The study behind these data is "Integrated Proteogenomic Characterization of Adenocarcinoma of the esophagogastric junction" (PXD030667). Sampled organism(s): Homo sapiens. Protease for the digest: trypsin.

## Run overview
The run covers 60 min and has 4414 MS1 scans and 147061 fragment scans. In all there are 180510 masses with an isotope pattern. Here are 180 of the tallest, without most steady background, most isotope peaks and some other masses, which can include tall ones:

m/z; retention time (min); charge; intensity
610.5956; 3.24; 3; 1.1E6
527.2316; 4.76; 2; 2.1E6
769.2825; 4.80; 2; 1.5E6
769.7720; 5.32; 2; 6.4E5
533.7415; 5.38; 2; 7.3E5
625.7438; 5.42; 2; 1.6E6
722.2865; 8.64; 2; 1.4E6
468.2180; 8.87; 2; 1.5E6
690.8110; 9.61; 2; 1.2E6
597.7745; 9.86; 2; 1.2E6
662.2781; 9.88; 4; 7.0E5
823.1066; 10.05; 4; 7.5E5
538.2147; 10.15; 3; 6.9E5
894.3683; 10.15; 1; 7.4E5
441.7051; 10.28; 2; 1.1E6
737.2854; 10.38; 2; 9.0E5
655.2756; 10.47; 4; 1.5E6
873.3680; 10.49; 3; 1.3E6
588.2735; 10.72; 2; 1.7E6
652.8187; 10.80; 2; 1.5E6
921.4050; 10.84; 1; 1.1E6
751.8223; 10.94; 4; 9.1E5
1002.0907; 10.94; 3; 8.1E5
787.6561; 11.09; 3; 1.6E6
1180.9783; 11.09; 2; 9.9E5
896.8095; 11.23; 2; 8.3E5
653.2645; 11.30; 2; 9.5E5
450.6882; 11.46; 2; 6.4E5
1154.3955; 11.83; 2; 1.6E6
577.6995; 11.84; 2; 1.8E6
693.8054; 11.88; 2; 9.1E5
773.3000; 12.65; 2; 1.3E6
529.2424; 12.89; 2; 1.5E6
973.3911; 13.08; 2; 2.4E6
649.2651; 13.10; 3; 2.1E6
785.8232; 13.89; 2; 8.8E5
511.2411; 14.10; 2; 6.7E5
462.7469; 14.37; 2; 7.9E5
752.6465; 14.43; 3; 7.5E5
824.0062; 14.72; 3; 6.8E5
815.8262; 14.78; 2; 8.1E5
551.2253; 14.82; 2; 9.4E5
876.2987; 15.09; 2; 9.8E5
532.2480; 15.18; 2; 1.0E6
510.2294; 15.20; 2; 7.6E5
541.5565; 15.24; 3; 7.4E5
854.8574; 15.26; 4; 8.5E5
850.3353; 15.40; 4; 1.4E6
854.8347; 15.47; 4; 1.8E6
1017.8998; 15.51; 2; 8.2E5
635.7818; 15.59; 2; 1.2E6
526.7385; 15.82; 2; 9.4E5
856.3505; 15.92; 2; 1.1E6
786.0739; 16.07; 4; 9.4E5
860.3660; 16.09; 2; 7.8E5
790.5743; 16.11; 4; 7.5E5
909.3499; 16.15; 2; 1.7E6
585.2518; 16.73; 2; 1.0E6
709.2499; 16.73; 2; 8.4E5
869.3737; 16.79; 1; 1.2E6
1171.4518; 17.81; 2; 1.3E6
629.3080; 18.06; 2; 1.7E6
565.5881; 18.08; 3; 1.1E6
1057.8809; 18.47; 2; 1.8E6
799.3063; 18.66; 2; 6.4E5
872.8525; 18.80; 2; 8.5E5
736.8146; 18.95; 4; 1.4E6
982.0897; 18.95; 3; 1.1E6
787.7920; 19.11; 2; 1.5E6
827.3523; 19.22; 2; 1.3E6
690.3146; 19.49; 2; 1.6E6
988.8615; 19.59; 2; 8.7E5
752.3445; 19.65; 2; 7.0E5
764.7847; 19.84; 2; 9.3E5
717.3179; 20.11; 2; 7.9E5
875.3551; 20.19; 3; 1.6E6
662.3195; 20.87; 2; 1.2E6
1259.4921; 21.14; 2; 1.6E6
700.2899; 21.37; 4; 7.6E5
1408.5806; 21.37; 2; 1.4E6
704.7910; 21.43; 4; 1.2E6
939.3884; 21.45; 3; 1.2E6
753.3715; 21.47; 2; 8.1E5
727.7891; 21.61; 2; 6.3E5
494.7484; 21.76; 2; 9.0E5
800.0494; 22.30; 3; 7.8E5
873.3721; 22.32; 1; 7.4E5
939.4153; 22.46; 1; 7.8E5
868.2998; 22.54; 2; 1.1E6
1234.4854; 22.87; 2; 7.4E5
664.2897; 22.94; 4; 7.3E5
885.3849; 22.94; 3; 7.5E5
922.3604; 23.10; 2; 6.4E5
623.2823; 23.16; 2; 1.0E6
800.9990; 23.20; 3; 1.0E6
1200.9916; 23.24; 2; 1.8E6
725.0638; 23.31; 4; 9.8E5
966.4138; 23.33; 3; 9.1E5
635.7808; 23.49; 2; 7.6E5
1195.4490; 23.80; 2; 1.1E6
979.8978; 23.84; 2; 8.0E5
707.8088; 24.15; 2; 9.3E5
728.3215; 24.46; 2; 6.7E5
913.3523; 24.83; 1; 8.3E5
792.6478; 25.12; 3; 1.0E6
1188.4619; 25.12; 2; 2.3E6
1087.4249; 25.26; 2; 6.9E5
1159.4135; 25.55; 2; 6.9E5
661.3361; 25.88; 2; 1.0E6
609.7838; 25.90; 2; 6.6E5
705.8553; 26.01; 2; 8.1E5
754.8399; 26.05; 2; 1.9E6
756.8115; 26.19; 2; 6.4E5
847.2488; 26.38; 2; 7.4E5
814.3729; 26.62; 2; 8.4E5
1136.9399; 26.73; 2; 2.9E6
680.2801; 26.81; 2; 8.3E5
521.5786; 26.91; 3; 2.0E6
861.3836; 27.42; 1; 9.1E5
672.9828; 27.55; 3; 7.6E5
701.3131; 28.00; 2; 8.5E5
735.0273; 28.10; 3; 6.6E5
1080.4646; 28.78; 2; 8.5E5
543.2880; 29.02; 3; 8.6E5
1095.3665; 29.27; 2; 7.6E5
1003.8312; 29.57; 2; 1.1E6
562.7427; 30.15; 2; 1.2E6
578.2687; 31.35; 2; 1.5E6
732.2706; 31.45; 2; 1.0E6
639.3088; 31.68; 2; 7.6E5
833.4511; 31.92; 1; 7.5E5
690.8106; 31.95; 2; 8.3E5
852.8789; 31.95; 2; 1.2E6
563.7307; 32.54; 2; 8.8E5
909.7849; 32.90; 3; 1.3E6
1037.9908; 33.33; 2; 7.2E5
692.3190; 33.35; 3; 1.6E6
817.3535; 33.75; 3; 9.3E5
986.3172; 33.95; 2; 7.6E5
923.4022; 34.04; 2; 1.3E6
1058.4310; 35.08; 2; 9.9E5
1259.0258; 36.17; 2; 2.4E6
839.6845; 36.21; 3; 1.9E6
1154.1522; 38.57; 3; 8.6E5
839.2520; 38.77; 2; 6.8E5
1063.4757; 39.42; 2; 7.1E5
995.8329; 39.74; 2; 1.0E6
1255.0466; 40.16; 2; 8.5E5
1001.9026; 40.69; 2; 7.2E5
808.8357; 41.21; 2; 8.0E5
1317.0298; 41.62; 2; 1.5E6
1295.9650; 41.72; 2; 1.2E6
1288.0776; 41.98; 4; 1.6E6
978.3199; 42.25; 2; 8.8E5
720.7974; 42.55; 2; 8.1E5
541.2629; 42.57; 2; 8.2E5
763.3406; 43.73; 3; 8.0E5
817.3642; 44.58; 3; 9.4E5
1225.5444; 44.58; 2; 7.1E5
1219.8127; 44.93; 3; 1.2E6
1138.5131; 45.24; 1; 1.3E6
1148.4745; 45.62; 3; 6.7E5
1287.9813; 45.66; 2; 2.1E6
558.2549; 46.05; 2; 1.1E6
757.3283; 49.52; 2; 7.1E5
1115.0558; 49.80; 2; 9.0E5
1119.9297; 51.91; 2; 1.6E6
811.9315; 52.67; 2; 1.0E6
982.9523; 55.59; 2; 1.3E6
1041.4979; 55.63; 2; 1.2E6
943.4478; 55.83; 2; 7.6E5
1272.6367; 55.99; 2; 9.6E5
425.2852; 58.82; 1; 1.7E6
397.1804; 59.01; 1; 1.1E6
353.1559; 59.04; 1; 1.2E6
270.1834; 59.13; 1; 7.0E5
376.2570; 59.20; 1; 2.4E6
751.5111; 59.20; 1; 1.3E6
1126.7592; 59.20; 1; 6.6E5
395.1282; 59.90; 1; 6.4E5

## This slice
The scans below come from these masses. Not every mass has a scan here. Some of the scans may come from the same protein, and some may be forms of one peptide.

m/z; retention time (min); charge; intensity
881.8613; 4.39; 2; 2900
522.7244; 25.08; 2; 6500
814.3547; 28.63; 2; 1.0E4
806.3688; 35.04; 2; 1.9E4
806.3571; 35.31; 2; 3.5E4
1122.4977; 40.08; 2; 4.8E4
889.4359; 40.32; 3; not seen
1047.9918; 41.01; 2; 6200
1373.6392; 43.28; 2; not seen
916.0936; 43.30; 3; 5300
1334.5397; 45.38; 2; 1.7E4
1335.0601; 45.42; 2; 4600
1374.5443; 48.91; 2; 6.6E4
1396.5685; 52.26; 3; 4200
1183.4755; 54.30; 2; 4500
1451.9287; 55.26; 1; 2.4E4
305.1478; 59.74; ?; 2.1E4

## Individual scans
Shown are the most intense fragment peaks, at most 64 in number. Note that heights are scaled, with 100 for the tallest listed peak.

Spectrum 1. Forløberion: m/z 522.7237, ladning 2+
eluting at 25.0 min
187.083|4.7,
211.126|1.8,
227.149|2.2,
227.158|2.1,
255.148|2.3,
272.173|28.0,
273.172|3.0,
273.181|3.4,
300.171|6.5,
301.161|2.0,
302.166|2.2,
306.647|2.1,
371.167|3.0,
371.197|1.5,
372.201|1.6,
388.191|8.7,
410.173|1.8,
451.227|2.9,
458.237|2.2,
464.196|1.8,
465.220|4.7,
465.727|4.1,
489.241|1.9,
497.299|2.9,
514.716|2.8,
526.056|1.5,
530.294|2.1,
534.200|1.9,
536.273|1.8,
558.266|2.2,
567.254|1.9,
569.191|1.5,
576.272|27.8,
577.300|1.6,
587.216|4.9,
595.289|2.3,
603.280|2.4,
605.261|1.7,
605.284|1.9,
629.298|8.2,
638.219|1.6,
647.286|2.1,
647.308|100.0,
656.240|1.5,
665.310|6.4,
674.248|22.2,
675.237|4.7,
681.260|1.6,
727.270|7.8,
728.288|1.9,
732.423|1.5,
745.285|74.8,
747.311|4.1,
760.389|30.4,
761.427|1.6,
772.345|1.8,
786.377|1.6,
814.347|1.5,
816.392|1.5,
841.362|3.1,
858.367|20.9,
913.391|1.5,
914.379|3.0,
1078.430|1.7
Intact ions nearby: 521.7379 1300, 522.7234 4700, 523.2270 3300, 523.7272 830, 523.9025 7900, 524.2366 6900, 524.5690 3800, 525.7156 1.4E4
Fragment matches: none made
Candidate peptides: no confident match

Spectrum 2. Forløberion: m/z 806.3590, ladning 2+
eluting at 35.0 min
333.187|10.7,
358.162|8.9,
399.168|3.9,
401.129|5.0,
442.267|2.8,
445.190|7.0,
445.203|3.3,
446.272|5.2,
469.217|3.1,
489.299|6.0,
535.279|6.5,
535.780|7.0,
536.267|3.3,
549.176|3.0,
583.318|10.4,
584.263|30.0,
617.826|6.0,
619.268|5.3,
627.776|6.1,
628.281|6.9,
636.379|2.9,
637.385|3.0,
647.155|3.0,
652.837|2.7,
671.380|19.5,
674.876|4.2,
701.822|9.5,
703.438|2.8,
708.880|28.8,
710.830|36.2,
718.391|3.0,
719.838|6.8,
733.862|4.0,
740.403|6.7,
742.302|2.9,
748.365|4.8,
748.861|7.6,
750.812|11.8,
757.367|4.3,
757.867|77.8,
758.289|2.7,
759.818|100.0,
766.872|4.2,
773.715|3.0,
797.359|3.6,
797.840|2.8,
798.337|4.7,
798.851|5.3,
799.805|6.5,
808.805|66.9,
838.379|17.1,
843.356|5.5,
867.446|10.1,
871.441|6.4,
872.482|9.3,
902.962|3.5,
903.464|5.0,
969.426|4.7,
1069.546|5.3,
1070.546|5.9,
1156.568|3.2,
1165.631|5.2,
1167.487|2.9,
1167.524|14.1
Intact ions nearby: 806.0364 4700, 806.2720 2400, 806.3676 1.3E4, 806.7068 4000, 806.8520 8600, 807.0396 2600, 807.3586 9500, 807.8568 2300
Fragment matches:
m/z 333.187: y3
m/z 358.162: b3
m/z 445.190: b4
m/z 446.272: y4
m/z 535.279: y10-H3PO4++
m/z 535.780: y10-H3PO4++ iso1
m/z 584.263: y10++
m/z 619.268: y11-NH3++
m/z 627.776: y11++
m/z 628.281: y11++ iso1
m/z 671.380: y6
m/z 740.403: y7-H3PO4
m/z 757.367: precursor-H3PO4++
m/z 797.359: precursor-H2O++
m/z 797.840: precursor-NH3++
m/z 798.337: precursor-NH3++ iso1
m/z 838.379: y7
m/z 843.356: b8-H3PO4
m/z 871.441: y8-H3PO4
m/z 969.426: y8
m/z 1069.546: y10-H3PO4
m/z 1070.546: y10-H3PO4 iso1
m/z 1156.568: y11-H3PO4
m/z 1167.524: y10
Candidate peptides:
  IDESPTMS(ph)PQLSAR (0.99)
Protein: Active breakpoint cluster region-related protein (ABR, Q12979)

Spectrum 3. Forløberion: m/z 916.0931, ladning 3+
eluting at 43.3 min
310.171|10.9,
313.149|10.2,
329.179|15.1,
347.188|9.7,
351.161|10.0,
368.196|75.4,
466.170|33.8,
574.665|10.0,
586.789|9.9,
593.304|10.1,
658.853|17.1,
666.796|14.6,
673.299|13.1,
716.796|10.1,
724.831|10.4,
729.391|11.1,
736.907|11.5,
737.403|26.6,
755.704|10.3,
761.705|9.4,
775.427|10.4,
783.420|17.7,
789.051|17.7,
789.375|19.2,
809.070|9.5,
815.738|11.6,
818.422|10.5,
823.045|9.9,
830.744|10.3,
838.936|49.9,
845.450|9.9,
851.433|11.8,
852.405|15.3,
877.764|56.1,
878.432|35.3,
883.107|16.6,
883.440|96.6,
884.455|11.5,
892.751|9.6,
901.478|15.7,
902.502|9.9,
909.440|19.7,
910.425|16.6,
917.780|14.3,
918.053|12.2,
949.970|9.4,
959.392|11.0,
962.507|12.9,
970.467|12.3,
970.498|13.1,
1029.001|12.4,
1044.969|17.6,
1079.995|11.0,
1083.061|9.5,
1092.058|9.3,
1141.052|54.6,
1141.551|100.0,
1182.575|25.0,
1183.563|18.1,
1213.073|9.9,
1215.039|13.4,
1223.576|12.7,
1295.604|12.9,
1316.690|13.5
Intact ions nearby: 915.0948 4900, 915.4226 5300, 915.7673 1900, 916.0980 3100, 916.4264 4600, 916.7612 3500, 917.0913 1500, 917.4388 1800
Fragment matches:
m/z 329.179: y3-H2O
m/z 347.188: y3
m/z 368.196: b4-H3PO4
m/z 466.170: b4
m/z 593.304: b6-H3PO4
m/z 658.853: y14++
m/z 666.796: b12-H3PO4++
m/z 736.907: y15++
m/z 883.440: precursor-H3PO4+++
m/z 901.478: y18++
m/z 910.425: precursor-NH3+++
m/z 1092.058: y22-H3PO4++
m/z 1141.052: y22++
m/z 1141.551: y22++ iso1
m/z 1182.575: y23-H3PO4++
m/z 1316.690: y14
Candidate peptides:
  ANVT(ph)PQS(ph)SSELRPTTTAALASGVEAK (0.50)
  ANVT(ph)PQSS(ph)SELRPTTTAALASGVEAK (0.35)
Localization is not certain.
Protein: 1-phosphatidylinositol 4,5-bisphosphate phosphodiesterase beta-4 (PLCB4, Q15147)

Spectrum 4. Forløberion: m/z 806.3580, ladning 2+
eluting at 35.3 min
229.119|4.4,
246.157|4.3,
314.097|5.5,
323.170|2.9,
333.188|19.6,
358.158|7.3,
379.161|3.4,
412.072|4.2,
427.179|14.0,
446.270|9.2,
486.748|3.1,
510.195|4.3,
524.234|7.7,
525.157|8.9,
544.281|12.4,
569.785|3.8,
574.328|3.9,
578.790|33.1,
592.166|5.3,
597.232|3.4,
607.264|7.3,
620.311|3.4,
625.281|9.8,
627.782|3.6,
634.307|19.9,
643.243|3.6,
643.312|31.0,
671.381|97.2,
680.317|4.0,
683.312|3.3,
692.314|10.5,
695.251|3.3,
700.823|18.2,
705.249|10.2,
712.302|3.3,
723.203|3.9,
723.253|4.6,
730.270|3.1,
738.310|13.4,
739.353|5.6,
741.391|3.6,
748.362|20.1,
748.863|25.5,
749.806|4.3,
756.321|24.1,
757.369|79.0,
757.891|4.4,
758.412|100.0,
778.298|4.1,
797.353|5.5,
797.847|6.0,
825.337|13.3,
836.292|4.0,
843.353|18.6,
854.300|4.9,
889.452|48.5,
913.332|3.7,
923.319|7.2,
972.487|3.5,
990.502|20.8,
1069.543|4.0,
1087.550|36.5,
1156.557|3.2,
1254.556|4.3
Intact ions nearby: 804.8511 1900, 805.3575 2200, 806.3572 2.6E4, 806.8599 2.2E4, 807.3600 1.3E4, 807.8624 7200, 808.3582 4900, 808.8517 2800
The same precursor as scan 2 and at about the same time. A modification may sit on another residue here, which would move the fragments between the two sites. Shared peaks include scan 2's b3, y3, y4, y6 and y11++.
Fragment matches:
m/z 229.119: b2
m/z 246.157: y2
m/z 333.188: y3
m/z 358.158: b3
m/z 412.072: internal DES(ph)
m/z 427.179: b4-H3PO4
m/z 446.270: y4
m/z 486.748: y9-H2O++
m/z 524.234: b5-H3PO4
m/z 525.157: b4
m/z 544.281: y10++
m/z 574.328: y5
m/z 578.790: y11-H3PO4++
m/z 625.281: b6-H3PO4
m/z 627.782: y11++
m/z 643.312: y12-H3PO4++
m/z 671.381: y6
m/z 700.823: y13-H3PO4++
m/z 705.249: b6-H2O
m/z 723.253: b6
m/z 741.391: y7-NH3
m/z 749.806: y13++
m/z 756.321: b7-H3PO4
m/z 757.369: precursor-H3PO4++
m/z 758.412: y7
m/z 797.353: precursor-H2O++
m/z 797.847: precursor-NH3++
m/z 836.292: b7-H2O
m/z 843.353: b8-H3PO4
m/z 854.300: b7
m/z 889.452: y8
m/z 923.319: b8-H2O
m/z 972.487: y9-H2O
m/z 990.502: y9
m/z 1069.543: y10-H2O
m/z 1087.550: y10
m/z 1156.557: y11-H3PO4
m/z 1254.556: y11
Candidate peptides:
  IDES(ph)PTMSPQLSAR (0.99)
Protein: Active breakpoint cluster region-related protein (ABR, Q12979)

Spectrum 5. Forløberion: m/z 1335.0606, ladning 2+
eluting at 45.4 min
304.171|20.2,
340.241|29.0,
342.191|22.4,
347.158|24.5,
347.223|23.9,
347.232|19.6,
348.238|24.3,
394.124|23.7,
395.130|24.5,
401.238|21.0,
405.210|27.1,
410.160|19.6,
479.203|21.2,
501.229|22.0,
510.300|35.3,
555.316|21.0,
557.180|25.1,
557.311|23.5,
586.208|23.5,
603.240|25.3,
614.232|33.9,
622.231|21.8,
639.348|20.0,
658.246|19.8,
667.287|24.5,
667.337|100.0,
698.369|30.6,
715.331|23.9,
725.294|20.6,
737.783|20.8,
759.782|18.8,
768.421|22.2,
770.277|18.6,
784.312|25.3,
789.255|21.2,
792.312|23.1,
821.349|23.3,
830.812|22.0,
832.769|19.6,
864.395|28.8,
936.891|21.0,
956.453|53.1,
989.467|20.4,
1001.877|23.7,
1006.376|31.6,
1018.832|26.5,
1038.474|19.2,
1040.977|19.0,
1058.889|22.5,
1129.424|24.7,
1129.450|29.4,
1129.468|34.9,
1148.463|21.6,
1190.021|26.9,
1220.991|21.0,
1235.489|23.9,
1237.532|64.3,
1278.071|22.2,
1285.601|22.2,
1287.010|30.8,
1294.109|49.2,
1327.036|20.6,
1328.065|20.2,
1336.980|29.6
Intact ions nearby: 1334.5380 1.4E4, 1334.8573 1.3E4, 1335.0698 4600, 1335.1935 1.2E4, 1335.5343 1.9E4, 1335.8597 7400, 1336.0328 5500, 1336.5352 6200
Fragment matches:
m/z 401.238: b4
m/z 639.348: a6
m/z 667.337: b6
m/z 698.369: y6
m/z 792.312: b13++
m/z 936.891: b16-H3PO4++
m/z 956.453: y8
Candidate peptides:
  SLLSHEFQDET(ph)DTEEETLYSSK at M+1 (0.25)
  S(ph)LLSHEFQDETDTEEETLYSSK at M+1 (0.05)
  SLLSHEFQDETDT(ph)EEETLYSSK at M+1 (0.05)
Localization is not certain.
Protein: Carboxypeptidase D (CPD, O75976), if the peptide is right

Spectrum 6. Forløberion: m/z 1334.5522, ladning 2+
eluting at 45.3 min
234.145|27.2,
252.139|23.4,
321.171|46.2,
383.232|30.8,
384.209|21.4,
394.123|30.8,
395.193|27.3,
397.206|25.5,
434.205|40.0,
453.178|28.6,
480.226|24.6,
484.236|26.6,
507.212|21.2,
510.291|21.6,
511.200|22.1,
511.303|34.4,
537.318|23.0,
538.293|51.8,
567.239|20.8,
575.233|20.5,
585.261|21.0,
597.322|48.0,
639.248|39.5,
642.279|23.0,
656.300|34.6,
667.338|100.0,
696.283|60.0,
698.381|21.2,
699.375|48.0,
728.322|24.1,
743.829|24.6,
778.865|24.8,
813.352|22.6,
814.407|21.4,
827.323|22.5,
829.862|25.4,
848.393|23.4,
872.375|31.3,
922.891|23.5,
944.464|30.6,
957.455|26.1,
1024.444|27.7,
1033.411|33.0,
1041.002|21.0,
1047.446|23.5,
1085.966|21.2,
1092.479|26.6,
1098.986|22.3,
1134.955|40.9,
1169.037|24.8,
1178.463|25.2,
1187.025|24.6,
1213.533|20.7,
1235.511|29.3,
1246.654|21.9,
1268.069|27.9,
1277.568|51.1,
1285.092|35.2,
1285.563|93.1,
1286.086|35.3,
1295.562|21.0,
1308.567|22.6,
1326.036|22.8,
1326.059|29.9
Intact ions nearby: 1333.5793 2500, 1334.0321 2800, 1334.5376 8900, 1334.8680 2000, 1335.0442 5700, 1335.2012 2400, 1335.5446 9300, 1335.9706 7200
Fragment matches:
m/z 234.145: y2
m/z 321.171: y3
m/z 383.232: b4-H2O
m/z 484.236: y4
m/z 538.293: b5
m/z 597.322: y5
m/z 642.279: y11-H3PO4++
m/z 667.338: b6
m/z 698.381: y6
m/z 814.407: b7
m/z 872.375: b15-H3PO4++
m/z 1285.563: precursor-H3PO4++
m/z 1326.059: precursor-NH3++
Candidate peptides:
  SLLSHEFQDETDT(ph)EEETLYSSK (0.50)
  SLLSHEFQDET(ph)DTEEETLYSSK (0.35)
Localization is not certain.
Protein: Carboxypeptidase D (CPD, O75976)

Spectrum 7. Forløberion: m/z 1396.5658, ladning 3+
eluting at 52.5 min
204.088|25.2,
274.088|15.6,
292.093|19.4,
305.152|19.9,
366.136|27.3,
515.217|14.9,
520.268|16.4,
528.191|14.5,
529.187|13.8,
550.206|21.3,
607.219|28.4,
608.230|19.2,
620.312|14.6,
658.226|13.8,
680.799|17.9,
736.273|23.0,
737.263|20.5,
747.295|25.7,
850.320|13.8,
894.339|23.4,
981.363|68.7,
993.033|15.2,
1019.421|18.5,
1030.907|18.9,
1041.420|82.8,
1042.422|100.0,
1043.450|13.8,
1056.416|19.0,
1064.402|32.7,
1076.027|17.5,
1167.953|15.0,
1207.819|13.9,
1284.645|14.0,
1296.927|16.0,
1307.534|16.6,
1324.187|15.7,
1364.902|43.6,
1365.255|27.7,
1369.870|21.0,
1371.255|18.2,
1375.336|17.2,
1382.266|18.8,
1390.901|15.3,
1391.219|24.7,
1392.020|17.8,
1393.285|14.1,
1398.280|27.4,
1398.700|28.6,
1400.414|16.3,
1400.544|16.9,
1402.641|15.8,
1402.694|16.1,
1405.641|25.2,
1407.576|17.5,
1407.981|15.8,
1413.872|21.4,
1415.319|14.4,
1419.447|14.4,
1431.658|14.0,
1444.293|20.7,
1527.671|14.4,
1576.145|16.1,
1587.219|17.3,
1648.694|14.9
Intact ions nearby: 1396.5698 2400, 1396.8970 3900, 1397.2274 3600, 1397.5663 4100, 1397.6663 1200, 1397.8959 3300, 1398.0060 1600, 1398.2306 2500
Fragment matches:
m/z 520.268: y4
m/z 550.206: b5
m/z 607.219: b6
m/z 736.273: b7
m/z 894.339: b9
m/z 981.363: b10
m/z 1390.901: precursor-NH3+++
Candidate peptides:
  SMMEAGESASPANILEDDNEEEIES(ph)ADQEEEAHPEFK (0.50)
  SMMEAGESAS(ph)PANILEDDNEEEIESADQEEEAHPEFK (0.05)
Localization is not certain.
Protein: 1-phosphatidylinositol 4,5-bisphosphate phosphodiesterase beta-4 (PLCB4, Q15147), if the peptide is right

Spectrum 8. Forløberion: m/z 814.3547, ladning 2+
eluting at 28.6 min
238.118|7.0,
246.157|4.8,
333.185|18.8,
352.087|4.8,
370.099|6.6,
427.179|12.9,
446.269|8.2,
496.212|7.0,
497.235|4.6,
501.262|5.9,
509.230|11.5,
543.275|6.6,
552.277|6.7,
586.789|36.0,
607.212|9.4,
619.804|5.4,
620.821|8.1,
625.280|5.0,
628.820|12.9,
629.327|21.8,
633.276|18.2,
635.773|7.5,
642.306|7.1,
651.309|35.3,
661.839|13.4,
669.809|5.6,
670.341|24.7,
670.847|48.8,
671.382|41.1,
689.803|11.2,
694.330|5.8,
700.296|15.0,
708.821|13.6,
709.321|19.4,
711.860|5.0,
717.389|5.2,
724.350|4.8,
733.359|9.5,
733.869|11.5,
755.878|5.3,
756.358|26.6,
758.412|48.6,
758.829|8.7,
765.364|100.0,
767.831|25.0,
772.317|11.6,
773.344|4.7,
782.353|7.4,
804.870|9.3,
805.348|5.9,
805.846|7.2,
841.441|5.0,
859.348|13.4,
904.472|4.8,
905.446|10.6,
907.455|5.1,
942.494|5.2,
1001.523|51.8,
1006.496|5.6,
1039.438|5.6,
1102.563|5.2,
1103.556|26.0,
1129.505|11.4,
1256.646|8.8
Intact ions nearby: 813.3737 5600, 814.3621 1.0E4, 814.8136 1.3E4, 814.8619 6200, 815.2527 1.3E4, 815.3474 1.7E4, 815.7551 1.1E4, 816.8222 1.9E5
Relative to scan 2, this peptide measures about 15.99 Da heavier. Recurring here: that scan's y3, y4 and y6. Moved by the same mass, divided by the ion's charge: that scan's y11++ to 635.773.
Fragment matches:
m/z 246.157: y2
m/z 333.185: y3
m/z 427.179: b4-H3PO4
m/z 446.269: y4
m/z 543.275: y10-H2O++
m/z 552.277: y10++
m/z 586.789: y11-H3PO4++
m/z 625.280: b6-H3PO4
m/z 635.773: y11++
m/z 651.309: y12-H3PO4++
m/z 671.382: y6
m/z 700.296: y12++
m/z 708.821: y13-H3PO4++
m/z 709.321: y13-H3PO4++ iso1
m/z 758.412: y7
m/z 765.364: precursor-H3PO4++
m/z 772.317: b7-H3PO4
m/z 782.353: precursor-CH4SO++
m/z 805.348: precursor-H2O++
m/z 805.846: precursor-NH3++
m/z 859.348: b8-H3PO4
m/z 905.446: y8
m/z 942.494: y9-CH4SO
m/z 1006.496: y9
m/z 1103.556: y10
Candidate peptides:
  IDES(ph)PTM(ox)SPQLSAR (0.99)
Protein: Active breakpoint cluster region-related protein (ABR, Q12979)

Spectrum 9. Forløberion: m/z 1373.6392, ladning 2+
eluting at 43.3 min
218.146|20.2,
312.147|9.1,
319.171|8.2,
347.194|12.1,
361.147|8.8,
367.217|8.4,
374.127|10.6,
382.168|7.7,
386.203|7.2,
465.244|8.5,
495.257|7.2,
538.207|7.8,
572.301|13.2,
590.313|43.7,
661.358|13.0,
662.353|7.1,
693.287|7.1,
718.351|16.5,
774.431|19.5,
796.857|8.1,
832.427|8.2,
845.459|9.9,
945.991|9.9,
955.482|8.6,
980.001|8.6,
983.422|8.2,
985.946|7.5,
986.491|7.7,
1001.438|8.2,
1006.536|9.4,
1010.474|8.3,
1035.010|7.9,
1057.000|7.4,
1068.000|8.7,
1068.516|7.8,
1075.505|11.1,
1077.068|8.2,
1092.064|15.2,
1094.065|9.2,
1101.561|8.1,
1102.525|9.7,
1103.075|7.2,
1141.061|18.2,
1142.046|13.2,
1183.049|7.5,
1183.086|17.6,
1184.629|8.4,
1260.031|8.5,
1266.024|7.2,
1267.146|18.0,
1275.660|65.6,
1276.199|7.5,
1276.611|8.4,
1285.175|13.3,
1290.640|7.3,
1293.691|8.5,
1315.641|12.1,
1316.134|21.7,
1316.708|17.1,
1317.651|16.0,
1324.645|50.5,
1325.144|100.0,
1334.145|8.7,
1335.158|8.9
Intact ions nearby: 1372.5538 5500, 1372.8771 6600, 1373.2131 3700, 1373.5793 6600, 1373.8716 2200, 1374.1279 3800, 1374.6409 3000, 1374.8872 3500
Fragment matches:
m/z 218.146: y2
m/z 347.194: y3
m/z 465.244: b5-H3PO4
m/z 572.301: y6-H2O
m/z 590.313: y6
m/z 661.358: y7
m/z 774.431: y8
m/z 845.459: y9
m/z 1092.064: y22-H3PO4++
m/z 1101.561: y12-NH3
m/z 1141.061: y22++
m/z 1316.708: y14
m/z 1324.645: precursor-H3PO4++
m/z 1325.144: precursor-H3PO4++ iso1
Candidate peptides:
  ANVT(ph)PQSSS(ph)ELRPTTTAALASGVEAK (0.30)
  ANVT(ph)PQSS(ph)SELRPTTTAALASGVEAK (0.25)
  ANVT(ph)PQS(ph)SSELRPTTTAALASGVEAK (0.25)
Localization is not certain.
Protein: 1-phosphatidylinositol 4,5-bisphosphate phosphodiesterase beta-4 (PLCB4, Q15147), if the peptide is right

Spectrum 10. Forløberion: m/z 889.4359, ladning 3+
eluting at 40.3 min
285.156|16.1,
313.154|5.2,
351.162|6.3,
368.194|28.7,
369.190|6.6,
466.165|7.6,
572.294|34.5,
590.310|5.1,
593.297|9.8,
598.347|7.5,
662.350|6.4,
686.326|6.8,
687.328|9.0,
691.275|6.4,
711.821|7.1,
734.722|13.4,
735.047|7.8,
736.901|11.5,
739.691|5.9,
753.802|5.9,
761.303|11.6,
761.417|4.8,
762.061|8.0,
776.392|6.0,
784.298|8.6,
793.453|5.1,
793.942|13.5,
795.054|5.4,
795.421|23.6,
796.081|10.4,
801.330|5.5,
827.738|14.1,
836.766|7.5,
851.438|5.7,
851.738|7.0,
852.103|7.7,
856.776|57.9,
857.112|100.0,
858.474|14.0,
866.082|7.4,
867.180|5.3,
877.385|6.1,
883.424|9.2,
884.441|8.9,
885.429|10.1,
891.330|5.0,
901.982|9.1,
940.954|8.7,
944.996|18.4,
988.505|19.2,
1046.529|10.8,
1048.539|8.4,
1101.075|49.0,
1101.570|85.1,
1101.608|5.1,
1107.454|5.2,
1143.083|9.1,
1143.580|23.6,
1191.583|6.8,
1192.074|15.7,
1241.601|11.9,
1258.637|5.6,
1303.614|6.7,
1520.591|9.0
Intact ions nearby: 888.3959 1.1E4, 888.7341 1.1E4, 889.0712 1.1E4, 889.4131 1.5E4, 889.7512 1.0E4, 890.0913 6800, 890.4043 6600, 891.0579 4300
Fragment matches:
m/z 285.156: b3
m/z 368.194: b4-H3PO4
m/z 466.165: b4
m/z 572.294: y6-H2O
m/z 590.310: y6
m/z 593.297: b6-H3PO4
m/z 691.275: b6
m/z 736.901: y15++
m/z 776.392: b15-H3PO4++
m/z 793.453: y16++
m/z 827.738: y24+++
m/z 856.776: precursor-H3PO4+++
m/z 857.112: precursor-H3PO4+++ iso1
m/z 883.424: precursor-H2O+++
m/z 944.996: y19++
m/z 988.505: y20++
m/z 1101.075: y22++
m/z 1101.570: y12-NH3
m/z 1191.583: y23++
m/z 1192.074: y23++ iso1
Candidate peptides:
  ANVT(ph)PQSSSELRPTTTAALASGVEAK (0.90)
Protein: 1-phosphatidylinositol 4,5-bisphosphate phosphodiesterase beta-4 (PLCB4, Q15147)

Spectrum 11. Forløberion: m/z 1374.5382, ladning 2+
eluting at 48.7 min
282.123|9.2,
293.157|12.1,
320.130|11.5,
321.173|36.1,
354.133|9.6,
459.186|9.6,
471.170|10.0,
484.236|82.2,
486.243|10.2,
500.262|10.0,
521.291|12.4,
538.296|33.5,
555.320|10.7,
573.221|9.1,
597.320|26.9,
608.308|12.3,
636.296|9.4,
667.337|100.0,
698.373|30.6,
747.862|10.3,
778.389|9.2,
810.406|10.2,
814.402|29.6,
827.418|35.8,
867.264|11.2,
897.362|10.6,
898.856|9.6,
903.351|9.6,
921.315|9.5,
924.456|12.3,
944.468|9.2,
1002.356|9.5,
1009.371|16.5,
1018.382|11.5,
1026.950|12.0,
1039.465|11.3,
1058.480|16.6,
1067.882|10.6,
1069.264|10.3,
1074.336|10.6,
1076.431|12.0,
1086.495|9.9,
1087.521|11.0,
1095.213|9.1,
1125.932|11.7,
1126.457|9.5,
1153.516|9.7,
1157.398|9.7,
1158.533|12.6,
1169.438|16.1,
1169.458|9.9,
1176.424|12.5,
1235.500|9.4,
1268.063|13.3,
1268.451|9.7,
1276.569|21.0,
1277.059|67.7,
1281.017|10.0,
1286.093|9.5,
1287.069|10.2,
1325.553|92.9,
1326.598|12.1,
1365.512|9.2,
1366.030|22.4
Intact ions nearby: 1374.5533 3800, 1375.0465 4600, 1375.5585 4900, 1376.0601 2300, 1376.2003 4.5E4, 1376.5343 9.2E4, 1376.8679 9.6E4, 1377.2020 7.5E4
Fragment matches:
m/z 321.173: y3
m/z 484.236: y4
m/z 538.296: b5
m/z 597.320: y5
m/z 667.337: b6
m/z 698.373: y6
m/z 814.402: b7
m/z 827.418: y7
m/z 924.456: b8-H2O
m/z 1039.465: b9-H2O
m/z 1067.882: b17-NH3++
m/z 1325.553: precursor-H3PO4++
m/z 1365.512: precursor-H2O++
m/z 1366.030: precursor-NH3++
Candidate peptides:
  SLLSHEFQDET(ph)DT(ph)EEETLYSSK (0.90)
Protein: Carboxypeptidase D (CPD, O75976)

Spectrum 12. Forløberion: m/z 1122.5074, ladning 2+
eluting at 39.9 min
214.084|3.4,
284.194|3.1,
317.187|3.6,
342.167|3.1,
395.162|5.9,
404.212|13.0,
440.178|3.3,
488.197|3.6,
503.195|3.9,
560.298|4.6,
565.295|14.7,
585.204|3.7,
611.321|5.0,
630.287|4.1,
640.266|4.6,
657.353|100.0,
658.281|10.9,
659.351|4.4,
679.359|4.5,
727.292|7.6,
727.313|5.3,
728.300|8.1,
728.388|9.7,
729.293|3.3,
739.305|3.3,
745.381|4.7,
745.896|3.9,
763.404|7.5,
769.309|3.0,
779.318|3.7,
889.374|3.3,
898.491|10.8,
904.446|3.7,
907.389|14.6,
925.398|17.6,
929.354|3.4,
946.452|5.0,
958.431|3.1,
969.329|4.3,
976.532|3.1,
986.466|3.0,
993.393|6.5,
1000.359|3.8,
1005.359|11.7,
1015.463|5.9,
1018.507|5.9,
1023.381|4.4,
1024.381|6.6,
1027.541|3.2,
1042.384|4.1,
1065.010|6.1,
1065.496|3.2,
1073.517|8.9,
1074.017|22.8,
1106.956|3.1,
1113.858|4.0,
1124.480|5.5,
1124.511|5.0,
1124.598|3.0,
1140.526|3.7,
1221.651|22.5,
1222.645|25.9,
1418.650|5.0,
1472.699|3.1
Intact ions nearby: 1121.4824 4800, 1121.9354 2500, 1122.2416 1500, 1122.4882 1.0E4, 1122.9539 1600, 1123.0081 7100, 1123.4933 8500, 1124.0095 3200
Fragment matches:
m/z 404.212: y4
m/z 560.298: y6
m/z 565.295: internal PPEGLA
m/z 611.321: y13++
m/z 630.287: a8
m/z 640.266: b8-H2O
m/z 657.353: y7
m/z 658.281: b8
m/z 727.292: b9-H3PO4
m/z 728.388: y8
m/z 898.491: y10
m/z 925.398: b11-H3PO4
m/z 986.466: y21++
m/z 1005.359: b11-H2O
m/z 1023.381: b11
m/z 1027.541: y11
m/z 1073.517: precursor-H3PO4++
m/z 1124.598: y12
m/z 1221.651: y13
m/z 1222.645: y13 iso1
m/z 1418.650: b16-H3PO4
Candidate peptides:
  SQGGGDGVS(ph)PTPPEGLAPGVEAGK (0.85)
Protein: Active breakpoint cluster region-related protein (ABR, Q12979)

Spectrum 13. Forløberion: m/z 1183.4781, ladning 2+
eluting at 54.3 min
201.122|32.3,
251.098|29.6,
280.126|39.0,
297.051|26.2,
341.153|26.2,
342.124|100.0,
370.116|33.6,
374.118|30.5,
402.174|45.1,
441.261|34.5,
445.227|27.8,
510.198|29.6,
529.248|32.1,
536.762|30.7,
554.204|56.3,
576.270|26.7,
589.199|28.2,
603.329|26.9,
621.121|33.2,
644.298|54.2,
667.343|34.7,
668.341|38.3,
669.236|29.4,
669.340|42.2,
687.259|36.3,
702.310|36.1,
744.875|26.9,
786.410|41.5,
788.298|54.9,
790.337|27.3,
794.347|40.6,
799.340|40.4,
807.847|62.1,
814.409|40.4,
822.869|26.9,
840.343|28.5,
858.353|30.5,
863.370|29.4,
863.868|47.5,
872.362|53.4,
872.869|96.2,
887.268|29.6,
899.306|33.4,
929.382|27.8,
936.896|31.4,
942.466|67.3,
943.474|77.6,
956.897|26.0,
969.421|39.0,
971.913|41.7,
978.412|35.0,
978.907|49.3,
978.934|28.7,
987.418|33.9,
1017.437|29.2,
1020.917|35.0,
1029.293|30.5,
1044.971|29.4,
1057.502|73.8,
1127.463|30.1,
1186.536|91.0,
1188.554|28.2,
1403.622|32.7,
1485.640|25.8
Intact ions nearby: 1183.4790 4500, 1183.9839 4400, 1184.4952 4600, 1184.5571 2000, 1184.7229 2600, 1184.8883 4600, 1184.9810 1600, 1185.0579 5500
Fragment matches:
m/z 201.122: b2
m/z 529.248: b9++
m/z 644.298: b11++
m/z 667.343: b6
m/z 786.410: a7
m/z 807.847: b14-H3PO4++
m/z 814.409: b7
m/z 872.362: b15-H3PO4++
m/z 872.869: b15-H3PO4++ iso1
m/z 936.896: b16-H3PO4++
m/z 942.466: b8
m/z 943.474: b8 iso1
m/z 987.418: b17-H3PO4++
m/z 1057.502: b9
m/z 1186.536: b10
m/z 1485.640: b13-H3PO4
Candidate peptides:
  SLLSHEFQDETDT(ph)EEETLY (0.70)
  SLLSHEFQDET(ph)DTEEETLY (0.25)
Localization is not certain.
Protein: Carboxypeptidase D (CPD, O75976)

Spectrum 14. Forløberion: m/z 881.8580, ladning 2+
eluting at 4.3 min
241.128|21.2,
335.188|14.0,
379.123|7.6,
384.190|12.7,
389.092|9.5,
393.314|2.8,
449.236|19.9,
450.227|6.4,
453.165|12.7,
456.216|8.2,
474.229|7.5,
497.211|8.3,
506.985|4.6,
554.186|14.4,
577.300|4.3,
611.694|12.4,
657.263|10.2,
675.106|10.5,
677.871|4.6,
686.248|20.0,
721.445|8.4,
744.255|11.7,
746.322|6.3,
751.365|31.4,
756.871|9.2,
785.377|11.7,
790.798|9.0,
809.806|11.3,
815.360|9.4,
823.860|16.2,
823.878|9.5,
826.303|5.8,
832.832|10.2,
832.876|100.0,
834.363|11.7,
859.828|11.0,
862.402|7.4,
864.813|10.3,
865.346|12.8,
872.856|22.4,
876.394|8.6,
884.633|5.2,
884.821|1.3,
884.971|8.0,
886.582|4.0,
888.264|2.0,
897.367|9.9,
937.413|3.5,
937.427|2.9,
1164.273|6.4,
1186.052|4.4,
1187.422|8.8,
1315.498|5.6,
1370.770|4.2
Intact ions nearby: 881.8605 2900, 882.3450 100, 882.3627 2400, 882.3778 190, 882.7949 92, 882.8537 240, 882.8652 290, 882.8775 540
Fragment matches:
m/z 241.128: b2-NH3
m/z 335.188: y3
m/z 449.236: y5
m/z 456.216: b4-H2O
m/z 474.229: b4
m/z 577.300: y6
m/z 751.365: y8
m/z 826.303: b8
m/z 832.876: precursor-H3PO4++
m/z 862.402: y9-H2O
m/z 872.856: precursor-H2O++
m/z 937.427: y10
Candidate peptides:
  TRSEGGGT(ph)GESSQGGTSK (0.55)
  TRS(ph)EGGGTGESSQGGTSK (0.25)
  T(ph)RSEGGGTGESSQGGTSK (0.05)
Localization is not certain.
Protein: Speckle targeted PIP5K1A-regulated poly(A) polymerase (TUT1, Q9H6E5)

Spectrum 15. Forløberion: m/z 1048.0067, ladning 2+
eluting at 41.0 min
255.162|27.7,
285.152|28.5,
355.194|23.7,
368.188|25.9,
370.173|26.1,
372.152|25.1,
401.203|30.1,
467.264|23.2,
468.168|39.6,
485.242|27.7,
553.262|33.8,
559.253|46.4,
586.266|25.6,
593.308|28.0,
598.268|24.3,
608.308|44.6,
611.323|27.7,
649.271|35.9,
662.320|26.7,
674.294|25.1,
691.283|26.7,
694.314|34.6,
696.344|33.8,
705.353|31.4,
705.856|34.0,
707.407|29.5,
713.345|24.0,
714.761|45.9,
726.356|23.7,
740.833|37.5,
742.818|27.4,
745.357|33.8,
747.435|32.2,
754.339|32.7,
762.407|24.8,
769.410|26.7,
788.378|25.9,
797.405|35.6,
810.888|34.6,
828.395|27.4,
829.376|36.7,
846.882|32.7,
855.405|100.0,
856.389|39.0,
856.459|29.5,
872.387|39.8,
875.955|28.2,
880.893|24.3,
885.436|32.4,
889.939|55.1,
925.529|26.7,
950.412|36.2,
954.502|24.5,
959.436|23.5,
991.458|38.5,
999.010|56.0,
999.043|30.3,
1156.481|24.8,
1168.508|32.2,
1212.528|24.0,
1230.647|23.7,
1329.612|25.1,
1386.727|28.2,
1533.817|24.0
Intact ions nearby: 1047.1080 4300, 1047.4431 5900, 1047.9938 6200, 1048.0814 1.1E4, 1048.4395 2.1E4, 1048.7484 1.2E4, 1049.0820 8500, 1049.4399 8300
Fragment matches:
m/z 285.152: b3
m/z 368.188: b4-H2O
m/z 593.308: b6-H2O
m/z 611.323: b6
m/z 846.882: y16-NH3++
m/z 855.405: y16++
m/z 954.502: b19-H3PO4++
m/z 999.010: precursor-H3PO4++
m/z 1230.647: y12
m/z 1386.727: y14-H3PO4
Candidate peptides:
  ANVTPQSS(ph)SELRPTTTAALA (0.15)
  ANVTPQSSS(ph)ELRPTTTAALA (0.10)
  ANVTPQS(ph)SSELRPTTTAALA (0.10)
  ANVTPQSSSELRPT(ph)TTAALA (0.05)
Localization is not certain.
Protein: 1-phosphatidylinositol 4,5-bisphosphate phosphodiesterase beta-4 (PLCB4, Q15147), if the peptide is right

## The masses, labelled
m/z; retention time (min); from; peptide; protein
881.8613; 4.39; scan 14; TRSEGGGT(ph)GESSQGGTSK (site uncertain); TUT1
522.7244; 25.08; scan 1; not assigned; -
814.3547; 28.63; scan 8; IDES(ph)PTM(ox)SPQLSAR; ABR
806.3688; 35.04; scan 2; IDESPTMS(ph)PQLSAR; ABR
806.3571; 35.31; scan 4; IDES(ph)PTMSPQLSAR; ABR
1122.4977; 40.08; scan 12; SQGGGDGVS(ph)PTPPEGLAPGVEAGK; ABR
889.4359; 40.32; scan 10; ANVT(ph)PQSSSELRPTTTAALASGVEAK; PLCB4
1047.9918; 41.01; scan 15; ANVTPQSS(ph)SELRPTTTAALA (only a guess); PLCB4, if the peptide is right
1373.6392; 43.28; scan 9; ANVT(ph)PQSSS(ph)ELRPTTTAALASGVEAK (only a guess); PLCB4, if the peptide is right
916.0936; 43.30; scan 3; ANVT(ph)PQS(ph)SSELRPTTTAALASGVEAK (site uncertain); PLCB4
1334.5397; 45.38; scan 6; SLLSHEFQDETDT(ph)EEETLYSSK (site uncertain); CPD
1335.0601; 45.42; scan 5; SLLSHEFQDET(ph)DTEEETLYSSK at M+1 (only a guess); CPD, if the peptide is right
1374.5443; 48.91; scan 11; SLLSHEFQDET(ph)DT(ph)EEETLYSSK; CPD
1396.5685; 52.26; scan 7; SMMEAGESASPANILEDDNEEEIES(ph)ADQEEEAHPEFK (uncertain); PLCB4, if the peptide is right
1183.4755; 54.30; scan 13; SLLSHEFQDETDT(ph)EEETLY (site uncertain); CPD
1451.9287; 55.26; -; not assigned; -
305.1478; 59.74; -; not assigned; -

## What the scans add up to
- Scans 2, 4, 8 and 12: 2 peptides of Active breakpoint cluster region-related protein (ABR, Q12979). These scans cover residues 50-87 of its 859 residues.
- Scans 6, 11 and 13: 2 peptides of Carboxypeptidase D (CPD, O75976). These scans cover residues 1358-1379 of its 1380 residues. Scan 5 may belong here too.